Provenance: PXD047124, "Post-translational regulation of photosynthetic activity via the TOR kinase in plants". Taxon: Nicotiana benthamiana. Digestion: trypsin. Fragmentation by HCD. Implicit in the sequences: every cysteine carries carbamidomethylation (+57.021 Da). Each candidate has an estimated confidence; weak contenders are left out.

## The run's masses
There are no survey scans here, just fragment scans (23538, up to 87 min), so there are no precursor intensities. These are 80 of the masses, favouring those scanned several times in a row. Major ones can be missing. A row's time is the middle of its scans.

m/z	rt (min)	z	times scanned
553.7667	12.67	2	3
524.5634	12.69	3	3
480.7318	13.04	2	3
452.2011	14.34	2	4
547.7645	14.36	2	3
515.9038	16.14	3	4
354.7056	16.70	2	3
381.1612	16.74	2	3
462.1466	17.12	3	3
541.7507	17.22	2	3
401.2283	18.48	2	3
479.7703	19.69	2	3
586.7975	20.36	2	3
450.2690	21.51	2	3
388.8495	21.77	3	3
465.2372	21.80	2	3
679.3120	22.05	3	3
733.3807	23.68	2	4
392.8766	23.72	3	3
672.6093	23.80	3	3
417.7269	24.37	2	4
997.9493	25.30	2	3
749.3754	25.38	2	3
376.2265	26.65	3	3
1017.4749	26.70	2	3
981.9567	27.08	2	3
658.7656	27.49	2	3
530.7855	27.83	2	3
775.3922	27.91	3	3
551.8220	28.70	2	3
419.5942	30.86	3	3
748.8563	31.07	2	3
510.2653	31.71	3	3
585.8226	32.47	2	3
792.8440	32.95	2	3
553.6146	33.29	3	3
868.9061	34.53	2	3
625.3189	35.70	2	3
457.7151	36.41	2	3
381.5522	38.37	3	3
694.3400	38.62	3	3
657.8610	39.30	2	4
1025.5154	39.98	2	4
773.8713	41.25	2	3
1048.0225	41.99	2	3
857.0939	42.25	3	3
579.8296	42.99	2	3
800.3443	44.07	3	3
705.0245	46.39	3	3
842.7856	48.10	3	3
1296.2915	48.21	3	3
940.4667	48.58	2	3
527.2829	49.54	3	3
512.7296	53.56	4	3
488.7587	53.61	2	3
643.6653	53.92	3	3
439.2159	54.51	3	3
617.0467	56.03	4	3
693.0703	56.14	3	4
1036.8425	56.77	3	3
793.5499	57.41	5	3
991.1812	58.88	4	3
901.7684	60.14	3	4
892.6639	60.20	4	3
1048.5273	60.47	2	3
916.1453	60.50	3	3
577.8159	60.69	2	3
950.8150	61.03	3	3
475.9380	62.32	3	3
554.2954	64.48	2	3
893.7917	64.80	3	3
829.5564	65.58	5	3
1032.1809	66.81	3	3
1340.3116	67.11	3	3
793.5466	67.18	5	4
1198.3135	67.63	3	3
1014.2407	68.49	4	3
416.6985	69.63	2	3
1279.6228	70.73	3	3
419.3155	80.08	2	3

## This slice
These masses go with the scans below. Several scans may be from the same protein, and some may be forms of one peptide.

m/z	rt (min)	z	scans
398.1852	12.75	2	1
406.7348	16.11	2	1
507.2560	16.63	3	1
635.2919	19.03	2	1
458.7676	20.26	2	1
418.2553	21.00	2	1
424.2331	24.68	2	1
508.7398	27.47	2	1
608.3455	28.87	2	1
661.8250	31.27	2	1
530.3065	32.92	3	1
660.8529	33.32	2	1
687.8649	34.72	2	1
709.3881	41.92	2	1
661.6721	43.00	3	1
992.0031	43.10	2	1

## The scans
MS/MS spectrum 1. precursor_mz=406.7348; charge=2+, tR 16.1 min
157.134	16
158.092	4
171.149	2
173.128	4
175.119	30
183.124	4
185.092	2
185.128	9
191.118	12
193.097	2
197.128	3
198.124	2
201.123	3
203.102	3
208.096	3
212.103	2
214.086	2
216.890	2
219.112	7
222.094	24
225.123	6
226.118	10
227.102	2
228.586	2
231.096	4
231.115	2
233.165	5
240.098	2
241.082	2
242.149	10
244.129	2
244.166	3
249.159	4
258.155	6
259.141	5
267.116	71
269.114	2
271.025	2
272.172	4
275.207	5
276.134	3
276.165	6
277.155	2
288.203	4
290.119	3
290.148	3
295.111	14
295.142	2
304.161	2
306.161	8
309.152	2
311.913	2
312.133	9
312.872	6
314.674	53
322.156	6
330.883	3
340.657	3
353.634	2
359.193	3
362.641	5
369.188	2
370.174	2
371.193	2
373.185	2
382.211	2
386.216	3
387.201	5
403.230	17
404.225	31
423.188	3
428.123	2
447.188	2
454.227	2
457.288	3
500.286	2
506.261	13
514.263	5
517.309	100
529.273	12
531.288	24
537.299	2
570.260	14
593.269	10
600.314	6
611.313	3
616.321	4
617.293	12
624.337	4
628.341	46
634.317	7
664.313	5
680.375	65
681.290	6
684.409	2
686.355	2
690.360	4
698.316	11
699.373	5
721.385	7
Putative peptide: IAPQLDR (prob. 99%)
Source protein: Eukaryotic translation initiation factor 3 subunit E (LOC104231579, A0A1U7WZQ2, Nicotiana sylvestris)
Labelled peaks: a2 (157.134), y1-NH3 (158.092), y1 (175.119), b2 (185.128), y2 (290.148), y5-NH3++ (306.161), y5++ (314.674), y3 (403.230), internal PQLD (454.227), y4-NH3 (514.263), y4 (531.288), y5-NH3 (611.313), y5 (628.341), y6 (699.373)

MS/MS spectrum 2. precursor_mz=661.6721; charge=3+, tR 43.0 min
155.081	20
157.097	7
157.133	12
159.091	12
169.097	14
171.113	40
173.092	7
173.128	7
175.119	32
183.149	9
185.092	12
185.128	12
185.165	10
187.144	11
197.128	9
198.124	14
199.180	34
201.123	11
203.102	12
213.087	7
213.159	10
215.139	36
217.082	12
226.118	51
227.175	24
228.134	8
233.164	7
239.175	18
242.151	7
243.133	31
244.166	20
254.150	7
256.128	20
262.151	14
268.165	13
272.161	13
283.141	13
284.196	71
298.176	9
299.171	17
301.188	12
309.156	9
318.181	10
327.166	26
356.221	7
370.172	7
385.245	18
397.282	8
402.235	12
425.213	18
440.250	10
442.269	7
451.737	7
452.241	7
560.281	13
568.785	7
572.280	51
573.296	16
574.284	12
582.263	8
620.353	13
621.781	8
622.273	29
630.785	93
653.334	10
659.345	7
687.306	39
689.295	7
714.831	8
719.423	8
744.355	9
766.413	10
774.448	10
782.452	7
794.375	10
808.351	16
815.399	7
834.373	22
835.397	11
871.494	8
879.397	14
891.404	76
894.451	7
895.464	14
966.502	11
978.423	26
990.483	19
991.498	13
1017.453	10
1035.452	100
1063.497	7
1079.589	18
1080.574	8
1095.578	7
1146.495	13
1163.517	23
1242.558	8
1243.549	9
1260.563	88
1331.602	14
Putative peptide: GIIITGPAPQGSGFDFYSR (prob. 99%)
Source protein: Phenazine biosynthesis-like domain-containing protein 1 (LOC104242294, A0A1U7XXJ7, Nicotiana sylvestris)
Labelled peaks: internal GP (155.081), internal PA (169.097), b2 (171.113), y1 (175.119), internal IT-CO (187.144), internal IT-H2O (197.128), internal PQ-CO (198.124), internal II-CO (199.180), internal IT (215.139), internal PQ (226.118), internal II (227.175), internal ITG-H2O (254.150), internal TGP (256.128), y2 (262.151), internal ITG (272.161), internal PQG (283.141), b3 (284.196), internal TGPA (327.166), internal PQGS (370.172), internal IITG (385.245), b4 (397.282), y3 (425.213), y4 (572.280), y10++ (582.263), y11-H2O++ (621.781), y11-NH3++ (622.273), y11++ (630.785), y5 (687.306), y13++ (714.831), y6 (834.373), y7 (891.404), y8 (978.423), y9-H2O (1017.453), y9 (1035.452), y10-NH3 (1146.495), y10 (1163.517), y11-H2O (1242.558), y11-NH3 (1243.549), y11 (1260.563), y12 (1331.602)

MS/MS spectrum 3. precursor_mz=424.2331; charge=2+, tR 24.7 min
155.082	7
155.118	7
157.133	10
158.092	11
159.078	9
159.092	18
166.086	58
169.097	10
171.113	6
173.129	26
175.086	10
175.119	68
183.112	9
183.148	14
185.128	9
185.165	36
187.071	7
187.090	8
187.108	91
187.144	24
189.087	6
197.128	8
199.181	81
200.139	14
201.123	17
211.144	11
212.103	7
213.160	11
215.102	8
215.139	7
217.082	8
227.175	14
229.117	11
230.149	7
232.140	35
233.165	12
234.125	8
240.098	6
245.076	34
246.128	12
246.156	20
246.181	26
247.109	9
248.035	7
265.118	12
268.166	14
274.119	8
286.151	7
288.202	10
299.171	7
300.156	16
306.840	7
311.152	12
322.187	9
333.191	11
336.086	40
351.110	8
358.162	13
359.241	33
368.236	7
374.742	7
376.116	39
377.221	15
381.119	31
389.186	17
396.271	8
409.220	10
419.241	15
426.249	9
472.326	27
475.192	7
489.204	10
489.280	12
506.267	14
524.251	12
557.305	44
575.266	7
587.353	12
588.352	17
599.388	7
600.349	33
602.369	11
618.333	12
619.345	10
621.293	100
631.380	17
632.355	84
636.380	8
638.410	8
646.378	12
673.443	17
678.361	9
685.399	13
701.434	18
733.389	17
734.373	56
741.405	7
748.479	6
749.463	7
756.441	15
Putative peptide: IIDEMVK (prob. 35%); alternatively LIDEMVK (prob. 35%)
Source protein: Uncharacterized protein LOC104211196 (LOC104211196, A0A1U7UWF7, Nicotiana sylvestris), if the peptide is right
Labelled peaks under the best match: a2 (199.181), b2 (227.175), y2 (246.181), y5++ (311.152), y3 (377.221), y4 (506.267), y5 (621.293), y6 (734.373)

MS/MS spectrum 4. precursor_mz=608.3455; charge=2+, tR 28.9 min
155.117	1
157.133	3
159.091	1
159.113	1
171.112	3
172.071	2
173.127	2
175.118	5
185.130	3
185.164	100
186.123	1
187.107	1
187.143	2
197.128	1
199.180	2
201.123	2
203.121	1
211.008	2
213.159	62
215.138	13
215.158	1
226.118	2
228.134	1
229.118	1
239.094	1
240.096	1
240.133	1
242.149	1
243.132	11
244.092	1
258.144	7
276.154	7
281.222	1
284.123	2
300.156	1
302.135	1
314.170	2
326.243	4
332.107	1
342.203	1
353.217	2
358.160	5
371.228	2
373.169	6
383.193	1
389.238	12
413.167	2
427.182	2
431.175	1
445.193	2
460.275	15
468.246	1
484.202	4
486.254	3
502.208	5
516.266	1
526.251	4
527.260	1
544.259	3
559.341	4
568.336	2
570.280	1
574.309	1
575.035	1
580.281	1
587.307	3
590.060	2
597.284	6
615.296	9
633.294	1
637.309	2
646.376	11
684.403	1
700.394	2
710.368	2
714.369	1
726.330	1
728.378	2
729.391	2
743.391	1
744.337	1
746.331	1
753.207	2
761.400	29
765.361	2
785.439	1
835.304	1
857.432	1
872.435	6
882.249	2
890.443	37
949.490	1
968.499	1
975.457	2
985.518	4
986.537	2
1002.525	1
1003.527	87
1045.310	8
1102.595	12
Putative peptide: IVLEDSVAIEK (prob. 99%)
Source protein: phosphoribosylformylglycinamidine synthase (LOC104236313, A0A1U7XCC3, Nicotiana sylvestris)
Labelled peaks: internal SV-CO (159.113), internal VA (171.112), a2 (185.164), internal SV (187.107), b2 (213.159), internal LE-CO (215.138), internal LE (243.132), y2-H2O (258.144), y2 (276.154), internal DSV-H2O (284.123), internal DSV (302.135), internal AIE (314.170), b3 (326.243), internal EDS (332.107), internal VLE (342.203), internal LED (358.160), y3-H2O (371.228), internal DSVA (373.169), y3 (389.238), internal EDSV (431.175), internal LEDS (445.193), y4 (460.275), y5 (559.341), y6 (646.376), y7-H2O (743.391), y7 (761.400), y8-H2O (872.435), y8 (890.443), y9-H2O (985.518), y9 (1003.527), y10 (1102.595)

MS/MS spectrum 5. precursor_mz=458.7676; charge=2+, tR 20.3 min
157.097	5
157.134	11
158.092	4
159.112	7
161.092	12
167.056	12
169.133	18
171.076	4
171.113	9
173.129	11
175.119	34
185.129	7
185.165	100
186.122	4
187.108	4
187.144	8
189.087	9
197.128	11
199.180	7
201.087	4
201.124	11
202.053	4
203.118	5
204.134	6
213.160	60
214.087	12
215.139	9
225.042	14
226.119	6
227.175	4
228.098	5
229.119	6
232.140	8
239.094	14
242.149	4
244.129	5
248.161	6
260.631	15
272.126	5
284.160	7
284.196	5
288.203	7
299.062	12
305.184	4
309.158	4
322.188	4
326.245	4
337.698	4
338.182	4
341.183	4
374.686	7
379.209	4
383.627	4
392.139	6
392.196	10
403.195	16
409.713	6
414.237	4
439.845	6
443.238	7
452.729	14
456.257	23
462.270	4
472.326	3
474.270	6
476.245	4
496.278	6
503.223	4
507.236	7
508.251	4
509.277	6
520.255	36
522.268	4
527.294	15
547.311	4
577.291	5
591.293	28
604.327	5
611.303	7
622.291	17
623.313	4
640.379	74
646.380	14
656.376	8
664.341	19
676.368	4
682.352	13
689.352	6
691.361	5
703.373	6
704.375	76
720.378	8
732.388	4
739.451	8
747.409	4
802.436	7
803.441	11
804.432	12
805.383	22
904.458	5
Putative peptide: IVLAPM[Oxidation]TR (prob. 99%)
Source protein: a variant or close relative of 12-oxophytodienoate reductase (LOC104221778, A0A1U7VXV1, Nicotiana sylvestris)
Labelled peaks: y1-NH3 (158.092), y1 (175.119), a2 (185.165), b2 (213.160), y4++ (260.631), internal VLA (284.196), b3 (326.245), y4-CH4SO (456.257), y4-NH3 (503.223), y4 (520.255), y5-CH4SO (527.294), y5 (591.293), y6-CH4SO (640.379), y6 (704.375), y7-CH4SO (739.451), y7 (803.441)

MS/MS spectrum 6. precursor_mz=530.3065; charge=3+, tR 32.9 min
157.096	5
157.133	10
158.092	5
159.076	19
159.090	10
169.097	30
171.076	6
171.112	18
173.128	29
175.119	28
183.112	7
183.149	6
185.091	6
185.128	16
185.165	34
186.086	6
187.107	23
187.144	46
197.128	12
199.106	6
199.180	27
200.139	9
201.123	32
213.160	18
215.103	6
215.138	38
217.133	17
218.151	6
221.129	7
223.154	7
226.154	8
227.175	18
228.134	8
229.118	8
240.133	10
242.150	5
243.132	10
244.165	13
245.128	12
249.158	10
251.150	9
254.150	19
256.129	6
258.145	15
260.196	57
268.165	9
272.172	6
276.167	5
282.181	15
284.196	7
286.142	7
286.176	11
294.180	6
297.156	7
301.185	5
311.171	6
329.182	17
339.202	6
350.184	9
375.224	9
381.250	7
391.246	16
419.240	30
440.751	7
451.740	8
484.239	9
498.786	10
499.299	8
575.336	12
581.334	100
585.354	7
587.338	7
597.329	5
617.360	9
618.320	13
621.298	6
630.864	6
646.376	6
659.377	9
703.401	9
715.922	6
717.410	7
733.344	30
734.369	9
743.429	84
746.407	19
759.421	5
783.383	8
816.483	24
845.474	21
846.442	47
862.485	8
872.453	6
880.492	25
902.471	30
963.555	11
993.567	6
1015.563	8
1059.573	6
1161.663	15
Putative peptide: ASIGVPALHPATVDLK (prob. 99%)
Source protein: Pyrophosphate--fructose 6-phosphate 1-phosphotransferase subunit alpha (LOC104227347, A0A1U7WD12, Nicotiana sylvestris)
Labelled peaks: b2 (159.076), internal SIG-H2O (240.133), a3 (244.165), b3-H2O (254.150), internal SIG (258.145), y2 (260.196), internal VPA (268.165), internal PAL (282.181), a4 (301.185), b4-H2O (311.171), b4 (329.182), y3 (375.224), internal VPAL (381.250), internal PALH (419.240), y8++ (440.751), internal PATVD (484.239), b11-H2O++ (498.786), y5 (575.336), y11++ (581.334), y12++ (630.864), y6 (646.376), y13++ (659.377), y14++ (715.922), y7 (743.429), y8-H2O (862.485), y8 (880.492), y9 (993.567), y11 (1161.663)

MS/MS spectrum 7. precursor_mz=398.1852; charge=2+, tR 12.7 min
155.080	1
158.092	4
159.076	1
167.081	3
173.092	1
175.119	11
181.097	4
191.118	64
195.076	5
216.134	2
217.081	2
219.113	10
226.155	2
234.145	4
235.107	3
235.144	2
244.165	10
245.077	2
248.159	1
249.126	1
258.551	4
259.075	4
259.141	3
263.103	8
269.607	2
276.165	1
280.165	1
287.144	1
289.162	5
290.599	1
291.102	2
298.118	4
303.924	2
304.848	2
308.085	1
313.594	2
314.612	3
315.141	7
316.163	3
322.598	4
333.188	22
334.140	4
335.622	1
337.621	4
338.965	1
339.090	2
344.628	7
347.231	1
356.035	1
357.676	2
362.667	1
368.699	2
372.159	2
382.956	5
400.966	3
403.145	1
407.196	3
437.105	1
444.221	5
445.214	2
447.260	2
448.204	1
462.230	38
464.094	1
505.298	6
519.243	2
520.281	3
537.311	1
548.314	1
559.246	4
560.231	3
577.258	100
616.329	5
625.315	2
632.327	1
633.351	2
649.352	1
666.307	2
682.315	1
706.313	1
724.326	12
Putative peptide: AFDEGTR (prob. 99%)
Source protein: 60S ribosomal protein L27 (LOC104230430, A0A1U7WW62, Nicotiana sylvestris)
Labelled peaks: y1-NH3 (158.092), internal GT (159.076), y1 (175.119), a2 (191.118), internal DE-CO (217.081), b2 (219.113), internal FD-CO (235.107), internal DE (245.077), y2-NH3 (259.141), internal FD (263.103), y2 (276.165), y3-NH3 (316.163), y3 (333.188), b3 (334.140), y6++ (362.667), internal DEGT (403.145), y4-H2O (444.221), y4 (462.230), y5-H2O (559.246), y5-NH3 (560.231), y5 (577.258), y6-H2O (706.313), y6 (724.326)

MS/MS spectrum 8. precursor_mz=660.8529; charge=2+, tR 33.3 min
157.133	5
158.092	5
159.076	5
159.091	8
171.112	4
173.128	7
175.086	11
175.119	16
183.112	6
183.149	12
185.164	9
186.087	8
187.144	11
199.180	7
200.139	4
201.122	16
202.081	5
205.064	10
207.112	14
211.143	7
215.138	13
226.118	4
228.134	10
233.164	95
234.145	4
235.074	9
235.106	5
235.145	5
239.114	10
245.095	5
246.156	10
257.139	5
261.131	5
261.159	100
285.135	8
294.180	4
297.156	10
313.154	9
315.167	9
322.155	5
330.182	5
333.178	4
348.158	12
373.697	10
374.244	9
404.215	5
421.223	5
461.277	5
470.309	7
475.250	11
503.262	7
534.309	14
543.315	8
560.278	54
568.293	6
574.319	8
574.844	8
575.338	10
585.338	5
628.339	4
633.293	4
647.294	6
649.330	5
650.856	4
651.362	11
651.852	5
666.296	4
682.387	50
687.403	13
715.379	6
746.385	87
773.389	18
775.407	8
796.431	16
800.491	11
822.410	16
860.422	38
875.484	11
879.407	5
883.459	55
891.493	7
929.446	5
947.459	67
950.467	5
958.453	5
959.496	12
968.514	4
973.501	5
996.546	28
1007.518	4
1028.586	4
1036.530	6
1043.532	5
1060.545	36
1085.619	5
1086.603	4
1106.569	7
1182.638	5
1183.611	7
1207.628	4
Putative peptide: LFISNPDLVM[Oxidation]R (prob. 99%)
Source protein: 12-oxophytodienoate reductase (LOC104221778, A0A1U7VXV1, Nicotiana sylvestris)
Labelled peaks: y1-NH3 (158.092), internal IS-CO (173.128), y1 (175.119), internal IS-H2O (183.112), internal IS (201.122), internal SN (202.081), a2 (233.164), b2 (261.159), internal ISN-H2O (297.156), internal ISN (315.167), y2 (322.155), y6++ (373.697), b3 (374.244), y3 (421.223), b4 (461.277), y4-CH4SO (470.309), y4 (534.309), y5-CH4SO (585.338), y5 (649.330), precursor-H2O++ (651.852), y6-CH4SO (682.387), y6 (746.385), y7-CH4SO (796.431), y7 (860.422), b8-NH3 (883.459), y8-H2O (929.446), y8 (947.459), y9-CH4SO (996.546), y9 (1060.545)

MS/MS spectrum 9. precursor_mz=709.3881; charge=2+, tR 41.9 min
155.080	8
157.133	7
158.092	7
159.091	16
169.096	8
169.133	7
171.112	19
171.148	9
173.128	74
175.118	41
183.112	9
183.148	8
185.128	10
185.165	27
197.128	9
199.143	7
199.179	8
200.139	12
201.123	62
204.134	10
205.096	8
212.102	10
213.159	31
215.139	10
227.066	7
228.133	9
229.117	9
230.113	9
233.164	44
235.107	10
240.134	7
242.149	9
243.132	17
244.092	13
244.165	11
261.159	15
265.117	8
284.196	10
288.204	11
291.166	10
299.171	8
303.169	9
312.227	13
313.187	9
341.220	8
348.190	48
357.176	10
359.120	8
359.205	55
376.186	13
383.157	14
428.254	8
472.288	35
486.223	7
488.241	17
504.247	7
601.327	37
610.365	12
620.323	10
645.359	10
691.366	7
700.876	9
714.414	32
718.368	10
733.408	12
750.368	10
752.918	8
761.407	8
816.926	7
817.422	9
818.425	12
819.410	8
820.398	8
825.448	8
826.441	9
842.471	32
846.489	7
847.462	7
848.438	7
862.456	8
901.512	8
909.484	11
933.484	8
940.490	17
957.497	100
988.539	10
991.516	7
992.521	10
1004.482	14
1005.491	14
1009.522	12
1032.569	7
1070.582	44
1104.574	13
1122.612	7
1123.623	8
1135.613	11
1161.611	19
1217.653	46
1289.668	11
Putative peptide: SIFIDQLELPSR (prob. 99%)
Source protein: RNA polymerase alpha subunit (rpoA, Q7YJ39, Nicotiana sylvestris)
Labelled peaks: y1-NH3 (158.092), a2 (173.128), y1 (175.118), b2-H2O (183.112), b2 (201.123), internal LE-CO (215.139), internal ID (229.117), internal IF-CO (233.164), internal QL (242.149), internal LE (243.132), internal DQ (244.092), internal IF (261.159), b3 (348.190), internal IDQ (357.176), y3 (359.205), internal FID (376.186), y4 (472.288), internal FIDQ (504.247), y5 (601.327), precursor-NH3++ (700.876), y6 (714.414), y7-NH3 (825.448), y7 (842.471), y8 (957.497), y9 (1070.582), y10 (1217.653)

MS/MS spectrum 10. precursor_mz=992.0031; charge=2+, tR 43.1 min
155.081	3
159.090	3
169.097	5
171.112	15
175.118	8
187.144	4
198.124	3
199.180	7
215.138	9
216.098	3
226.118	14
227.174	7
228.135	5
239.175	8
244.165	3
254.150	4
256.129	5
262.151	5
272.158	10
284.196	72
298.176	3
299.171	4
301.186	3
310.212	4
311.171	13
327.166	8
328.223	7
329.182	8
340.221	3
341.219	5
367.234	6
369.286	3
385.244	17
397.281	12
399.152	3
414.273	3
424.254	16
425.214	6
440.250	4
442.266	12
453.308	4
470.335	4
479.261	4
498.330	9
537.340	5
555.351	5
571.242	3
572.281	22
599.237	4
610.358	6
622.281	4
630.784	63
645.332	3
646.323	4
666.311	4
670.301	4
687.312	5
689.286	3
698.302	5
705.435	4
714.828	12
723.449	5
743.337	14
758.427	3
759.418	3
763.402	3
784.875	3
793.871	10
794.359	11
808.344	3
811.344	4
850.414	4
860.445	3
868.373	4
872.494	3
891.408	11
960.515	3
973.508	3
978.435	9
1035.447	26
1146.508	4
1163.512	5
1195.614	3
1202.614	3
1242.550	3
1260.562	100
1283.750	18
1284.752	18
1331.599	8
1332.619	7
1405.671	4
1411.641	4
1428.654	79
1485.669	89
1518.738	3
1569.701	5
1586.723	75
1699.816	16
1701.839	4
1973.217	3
Same neutral mass as scan 2, in a different charge state and at about the same time. The peaks in common include scan 2's y7, y8, y9, y10, y11, y11++, y12 and y13++.
Putative peptide: GIIITGPAPQGSGFDFYSR (prob. 99%)
Source protein: Phenazine biosynthesis-like domain-containing protein 1 (LOC104242294, A0A1U7XXJ7, Nicotiana sylvestris)
Labelled peaks: internal GP (155.081), internal PA (169.097), b2 (171.112), y1 (175.118), internal IT-CO (187.144), internal PQ-CO (198.124), internal II-CO (199.180), internal IT (215.138), internal PQ (226.118), internal II (227.174), internal ITG-H2O (254.150), internal TGP (256.129), y2 (262.151), internal ITG (272.158), b3 (284.196), internal IIT-H2O (310.212), internal TGPA (327.166), internal IIT (328.223), a4 (369.286), internal IITG (385.244), b4 (397.281), y3 (425.214), a5 (470.335), b5 (498.330), b6-H2O (537.340), b6 (555.351), y4 (572.281), y11-NH3++ (622.281), y11++ (630.784), y12++ (666.311), y5 (687.312), b8-H2O (705.435), y13++ (714.828), b8 (723.449), y14++ (743.337), y15++ (793.871), y16++ (850.414), y7 (891.408), y8 (978.435), y9 (1035.447), y10 (1163.512), y11-H2O (1242.550), y11 (1260.562), y12 (1331.599), y13-NH3 (1411.641), y13 (1428.654), y14 (1485.669), y15-NH3 (1569.701), y15 (1586.723), y16 (1699.816)

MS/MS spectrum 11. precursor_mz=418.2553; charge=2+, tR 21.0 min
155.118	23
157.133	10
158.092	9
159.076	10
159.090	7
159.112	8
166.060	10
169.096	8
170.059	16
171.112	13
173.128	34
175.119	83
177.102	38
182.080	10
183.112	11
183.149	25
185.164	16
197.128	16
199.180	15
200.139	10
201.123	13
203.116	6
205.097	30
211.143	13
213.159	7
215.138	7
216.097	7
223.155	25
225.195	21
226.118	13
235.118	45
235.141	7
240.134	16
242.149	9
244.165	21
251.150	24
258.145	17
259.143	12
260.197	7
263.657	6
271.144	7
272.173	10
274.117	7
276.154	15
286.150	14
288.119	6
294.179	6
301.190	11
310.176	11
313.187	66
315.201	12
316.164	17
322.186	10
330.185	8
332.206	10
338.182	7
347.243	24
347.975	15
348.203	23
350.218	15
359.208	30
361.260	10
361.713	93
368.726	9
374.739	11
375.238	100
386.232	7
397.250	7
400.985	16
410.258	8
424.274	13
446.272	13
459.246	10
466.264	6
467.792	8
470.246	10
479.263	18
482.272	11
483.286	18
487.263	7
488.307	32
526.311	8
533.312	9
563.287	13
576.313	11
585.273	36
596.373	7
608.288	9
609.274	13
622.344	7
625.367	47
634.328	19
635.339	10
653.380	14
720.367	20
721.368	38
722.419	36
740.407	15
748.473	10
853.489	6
Putative peptide: no confident match

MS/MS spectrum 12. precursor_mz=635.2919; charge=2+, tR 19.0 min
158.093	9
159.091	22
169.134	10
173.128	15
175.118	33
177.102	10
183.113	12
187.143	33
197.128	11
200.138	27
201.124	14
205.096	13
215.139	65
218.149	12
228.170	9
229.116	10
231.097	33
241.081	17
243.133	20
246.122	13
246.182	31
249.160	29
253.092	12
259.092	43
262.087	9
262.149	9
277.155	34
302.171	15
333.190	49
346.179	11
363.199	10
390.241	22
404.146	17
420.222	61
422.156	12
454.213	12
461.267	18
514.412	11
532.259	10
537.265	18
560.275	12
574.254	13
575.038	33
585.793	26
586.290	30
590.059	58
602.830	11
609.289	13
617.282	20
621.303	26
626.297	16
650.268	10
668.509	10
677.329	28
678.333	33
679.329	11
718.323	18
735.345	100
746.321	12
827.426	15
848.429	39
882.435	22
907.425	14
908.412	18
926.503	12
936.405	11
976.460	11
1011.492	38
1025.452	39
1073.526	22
Putative peptide: EEYLNCSQVK (prob. 99%)
Source protein: Probable glutathione S-transferase (LOC104226045, A0A1U7WPP9, Nicotiana sylvestris)
Labelled peaks: y2-H2O (228.170), a2 (231.097), b2-H2O (241.081), y2 (246.182), b2 (259.092), b3-H2O (404.146), b3 (422.156), y4 (461.267), y5 (621.303), y6-NH3 (718.323), y6 (735.345), y7 (848.429), y8 (1011.492)

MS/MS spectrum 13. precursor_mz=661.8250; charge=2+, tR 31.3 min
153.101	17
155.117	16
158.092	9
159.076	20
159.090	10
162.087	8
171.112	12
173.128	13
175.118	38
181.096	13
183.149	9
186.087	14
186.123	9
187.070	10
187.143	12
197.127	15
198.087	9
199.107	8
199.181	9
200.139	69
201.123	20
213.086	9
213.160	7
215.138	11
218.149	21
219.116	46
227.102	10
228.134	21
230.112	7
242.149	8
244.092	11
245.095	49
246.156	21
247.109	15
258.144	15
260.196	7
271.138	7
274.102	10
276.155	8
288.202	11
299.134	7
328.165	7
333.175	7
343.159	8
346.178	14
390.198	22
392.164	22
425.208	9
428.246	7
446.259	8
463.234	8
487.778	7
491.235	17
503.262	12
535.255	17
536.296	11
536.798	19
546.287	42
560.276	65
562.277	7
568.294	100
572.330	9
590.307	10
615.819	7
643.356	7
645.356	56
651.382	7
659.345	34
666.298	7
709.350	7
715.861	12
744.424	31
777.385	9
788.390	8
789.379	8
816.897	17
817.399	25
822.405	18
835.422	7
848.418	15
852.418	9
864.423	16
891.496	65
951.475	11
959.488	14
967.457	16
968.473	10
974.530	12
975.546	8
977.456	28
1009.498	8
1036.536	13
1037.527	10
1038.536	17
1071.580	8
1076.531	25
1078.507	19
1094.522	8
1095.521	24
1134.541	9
Putative peptide: DAPM[Oxidation]FVVGVNEK at M+1 (prob. 90%)
Source protein: Glyceraldehyde-3-phosphate dehydrogenase, cytosolic (GAPC, P09094, Nicotiana tabacum)
Labelled peaks: a2 (159.076), b2 (187.070), y2-H2O (258.144), internal GVN (271.138), y2 (276.155), internal VNE (343.159), y3 (390.198), internal PM[Oxidation]F (392.164), internal PM[Oxidation]FV (491.235), y10-CH4SO++ (536.296), y10-CH4SO++ isotope (536.798), y5 (546.287), y10++ (568.294), y6 (645.356), y7 (744.424), y8 (891.496), y9-CH4SO (974.530), y9 (1038.536), y10-CH4SO (1071.580)

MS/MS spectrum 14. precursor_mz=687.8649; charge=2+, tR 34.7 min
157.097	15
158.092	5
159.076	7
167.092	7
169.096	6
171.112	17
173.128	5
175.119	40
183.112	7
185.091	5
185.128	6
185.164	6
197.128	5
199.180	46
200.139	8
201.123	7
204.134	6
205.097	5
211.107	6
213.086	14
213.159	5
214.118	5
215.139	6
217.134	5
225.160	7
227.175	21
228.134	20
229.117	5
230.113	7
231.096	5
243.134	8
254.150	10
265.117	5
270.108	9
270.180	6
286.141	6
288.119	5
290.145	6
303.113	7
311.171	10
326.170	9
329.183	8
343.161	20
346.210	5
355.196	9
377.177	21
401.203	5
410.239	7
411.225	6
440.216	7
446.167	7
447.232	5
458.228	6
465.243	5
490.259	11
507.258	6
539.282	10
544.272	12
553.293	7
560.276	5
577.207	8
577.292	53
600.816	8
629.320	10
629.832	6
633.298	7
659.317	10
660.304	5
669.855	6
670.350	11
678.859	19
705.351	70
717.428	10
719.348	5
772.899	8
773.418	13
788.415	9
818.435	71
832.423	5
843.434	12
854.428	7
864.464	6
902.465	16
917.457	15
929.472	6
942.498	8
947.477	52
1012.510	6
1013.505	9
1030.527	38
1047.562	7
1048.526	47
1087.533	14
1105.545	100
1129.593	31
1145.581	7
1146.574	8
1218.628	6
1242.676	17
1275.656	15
Putative peptide: VGLGTELQSLSDR (prob. 99%)
Source protein: BAG family molecular chaperone regulator 7 (LOC104242761, A0A1U7XVV9, Nicotiana sylvestris)
Labelled peaks: b2 (157.097), y1-NH3 (158.092), internal GT (159.076), internal GL (171.112), internal SL-CO (173.128), y1 (175.119), internal SL-H2O (183.112), internal SL (201.123), internal TE-H2O (213.086), internal EL-CO (215.139), internal GLG (228.134), internal TE (231.096), internal EL (243.134), internal GTE-H2O (270.108), b3 (270.180), internal GTE (288.119), y2 (290.145), internal LQS-H2O (311.171), internal LQS (329.183), y3 (377.177), y7-NH3++ (401.203), b5-H2O (410.239), y4 (490.259), b6-H2O (539.282), y10-H2O++ (544.272), y5 (577.292), y11-H2O++ (600.816), y12-H2O++ (629.320), precursor-H2O++ (678.859), y6 (705.351), y7 (818.435), y8-H2O (929.472), y8 (947.477), y9 (1048.526), y10-H2O (1087.533), y10 (1105.545), y11 (1218.628), y12 (1275.656)
Probably co-isolated: LLEYGNMLVQEQENVKR (3+), giving b2 (227.175), y7 (902.465), y8 (1030.527), y9 (1129.593), y10 (1242.676)

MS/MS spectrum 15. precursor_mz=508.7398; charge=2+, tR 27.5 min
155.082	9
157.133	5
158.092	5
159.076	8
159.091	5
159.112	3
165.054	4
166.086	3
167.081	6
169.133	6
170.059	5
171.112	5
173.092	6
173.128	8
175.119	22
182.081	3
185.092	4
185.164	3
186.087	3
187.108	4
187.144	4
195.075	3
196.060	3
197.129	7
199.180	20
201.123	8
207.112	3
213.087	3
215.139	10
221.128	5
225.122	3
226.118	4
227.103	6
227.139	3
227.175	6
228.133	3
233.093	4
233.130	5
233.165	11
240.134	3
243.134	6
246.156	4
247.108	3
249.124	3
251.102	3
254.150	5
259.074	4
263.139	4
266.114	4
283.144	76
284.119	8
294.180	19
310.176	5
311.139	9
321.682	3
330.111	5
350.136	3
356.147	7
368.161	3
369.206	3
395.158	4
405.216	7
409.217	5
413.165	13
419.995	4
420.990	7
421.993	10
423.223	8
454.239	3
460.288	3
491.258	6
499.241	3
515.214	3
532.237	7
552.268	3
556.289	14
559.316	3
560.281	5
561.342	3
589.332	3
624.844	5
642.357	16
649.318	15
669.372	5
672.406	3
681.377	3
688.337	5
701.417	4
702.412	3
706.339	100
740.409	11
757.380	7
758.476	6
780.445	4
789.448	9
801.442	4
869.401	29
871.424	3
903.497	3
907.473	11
Putative peptide: FYGPEEFK (prob. 99%)
Source protein: Large ribosomal subunit protein uL10c (LOC104220685, A0A1U7VU67, Nicotiana sylvestris)
Labelled peaks: a2 (283.144), y2 (294.180), b2 (311.139), internal PEE (356.147), b3 (368.161), y3-H2O (405.216), internal GPEE (413.165), y3 (423.223), y4 (552.268), y5 (649.318), y6 (706.339), y7 (869.401)

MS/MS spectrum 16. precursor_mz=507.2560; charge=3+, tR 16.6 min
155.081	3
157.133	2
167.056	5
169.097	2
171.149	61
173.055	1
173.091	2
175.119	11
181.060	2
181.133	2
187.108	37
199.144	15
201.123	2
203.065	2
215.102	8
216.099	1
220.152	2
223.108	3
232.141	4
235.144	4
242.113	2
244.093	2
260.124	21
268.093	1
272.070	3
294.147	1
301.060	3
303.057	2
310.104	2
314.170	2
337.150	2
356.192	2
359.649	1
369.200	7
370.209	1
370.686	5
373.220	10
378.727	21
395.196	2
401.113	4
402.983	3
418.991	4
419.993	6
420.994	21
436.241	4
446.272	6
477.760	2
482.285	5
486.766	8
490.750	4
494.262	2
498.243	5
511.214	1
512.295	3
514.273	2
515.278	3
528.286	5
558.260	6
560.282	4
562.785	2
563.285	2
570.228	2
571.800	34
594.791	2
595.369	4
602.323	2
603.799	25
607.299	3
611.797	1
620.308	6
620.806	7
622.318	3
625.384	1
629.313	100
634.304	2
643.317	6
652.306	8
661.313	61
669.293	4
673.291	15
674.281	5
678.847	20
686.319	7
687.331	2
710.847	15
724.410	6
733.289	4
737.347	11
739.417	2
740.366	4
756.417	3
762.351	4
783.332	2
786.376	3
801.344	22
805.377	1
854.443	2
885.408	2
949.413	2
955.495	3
Putative peptide: VVDSM[Oxidation]TDNLRPTR (prob. 99%)
Source protein: Pyruvate kinase (LOC104216056, A0A1U7VR12, Nicotiana sylvestris)
Labelled peaks: a2 (171.149), y1 (175.119), b2-H2O (181.133), b2 (199.144), b3 (314.170), y3-NH3 (356.192), y3 (373.220), y6++ (378.727), y7++ (436.241), y8-H2O++ (477.760), y8++ (486.766), y4-NH3 (512.295), y9-CH4SO++ (528.286), y9++ (560.282), y10-CH4SO++ (571.800), y10-H2O++ (594.791), y10++ (603.799), y5-NH3 (625.384), y11-CH4SO++ (629.313), y11-H2O++ (652.306), y11++ (661.313), y12-CH4SO++ (678.847), y12++ (710.847), y6-NH3 (739.417), y7-NH3 (854.443), y8-NH3 (955.495)
Probably co-isolated: TREGNDLYM[Oxidation]EM[Oxidation]K (3+), giving y2 (294.147), b5 (558.260), y4 (570.228), b6 (673.291), y5 (733.289), b7 (786.376)

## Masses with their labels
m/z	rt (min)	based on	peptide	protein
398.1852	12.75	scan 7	AFDEGTR	60S ribosomal protein L27 (A0A1U7WW62)
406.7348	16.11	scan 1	IAPQLDR	Eukaryotic translation initiation factor 3 subunit E (A0A1U7WZQ2)
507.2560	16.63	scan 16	VVDSM[Oxidation]TDNLRPTR	Pyruvate kinase (A0A1U7VR12)
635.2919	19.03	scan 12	EEYLNCSQVK	Probable glutathione S-transferase (A0A1U7WPP9)
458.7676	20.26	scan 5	IVLAPM[Oxidation]TR	a variant or close relative of 12-oxophytodienoate reductase (A0A1U7VXV1)
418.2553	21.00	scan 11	unknown	-
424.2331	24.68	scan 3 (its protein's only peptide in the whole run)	IIDEMVK (only a guess)	Uncharacterized protein LOC104211196 (A0A1U7UWF7), if the peptide is right (rests on one peptide)
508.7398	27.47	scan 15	FYGPEEFK	Large ribosomal subunit protein uL10c (A0A1U7VU67)
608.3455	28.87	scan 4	IVLEDSVAIEK	phosphoribosylformylglycinamidine synthase (A0A1U7XCC3)
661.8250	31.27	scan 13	DAPM[Oxidation]FVVGVNEK at M+1	GAPC
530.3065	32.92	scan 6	ASIGVPALHPATVDLK	Pyrophosphate--fructose 6-phosphate 1-phosphotransferase subunit alpha (A0A1U7WD12)
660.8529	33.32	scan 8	LFISNPDLVM[Oxidation]R	12-oxophytodienoate reductase (A0A1U7VXV1)
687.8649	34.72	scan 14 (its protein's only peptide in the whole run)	VGLGTELQSLSDR	BAG family molecular chaperone regulator 7 (A0A1U7XVV9) (rests on one peptide)
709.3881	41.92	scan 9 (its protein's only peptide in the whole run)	SIFIDQLELPSR	rpoA (rests on one peptide)
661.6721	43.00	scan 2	GIIITGPAPQGSGFDFYSR	Phenazine biosynthesis-like domain-containing protein 1 (A0A1U7XXJ7)
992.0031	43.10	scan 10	GIIITGPAPQGSGFDFYSR	Phenazine biosynthesis-like domain-containing protein 1 (A0A1U7XXJ7)

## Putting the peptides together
- Scans 5 and 8: 2 peptides of 12-oxophytodienoate reductase (LOC104221778, A0A1U7VXV1, Nicotiana sylvestris) or of its close relatives.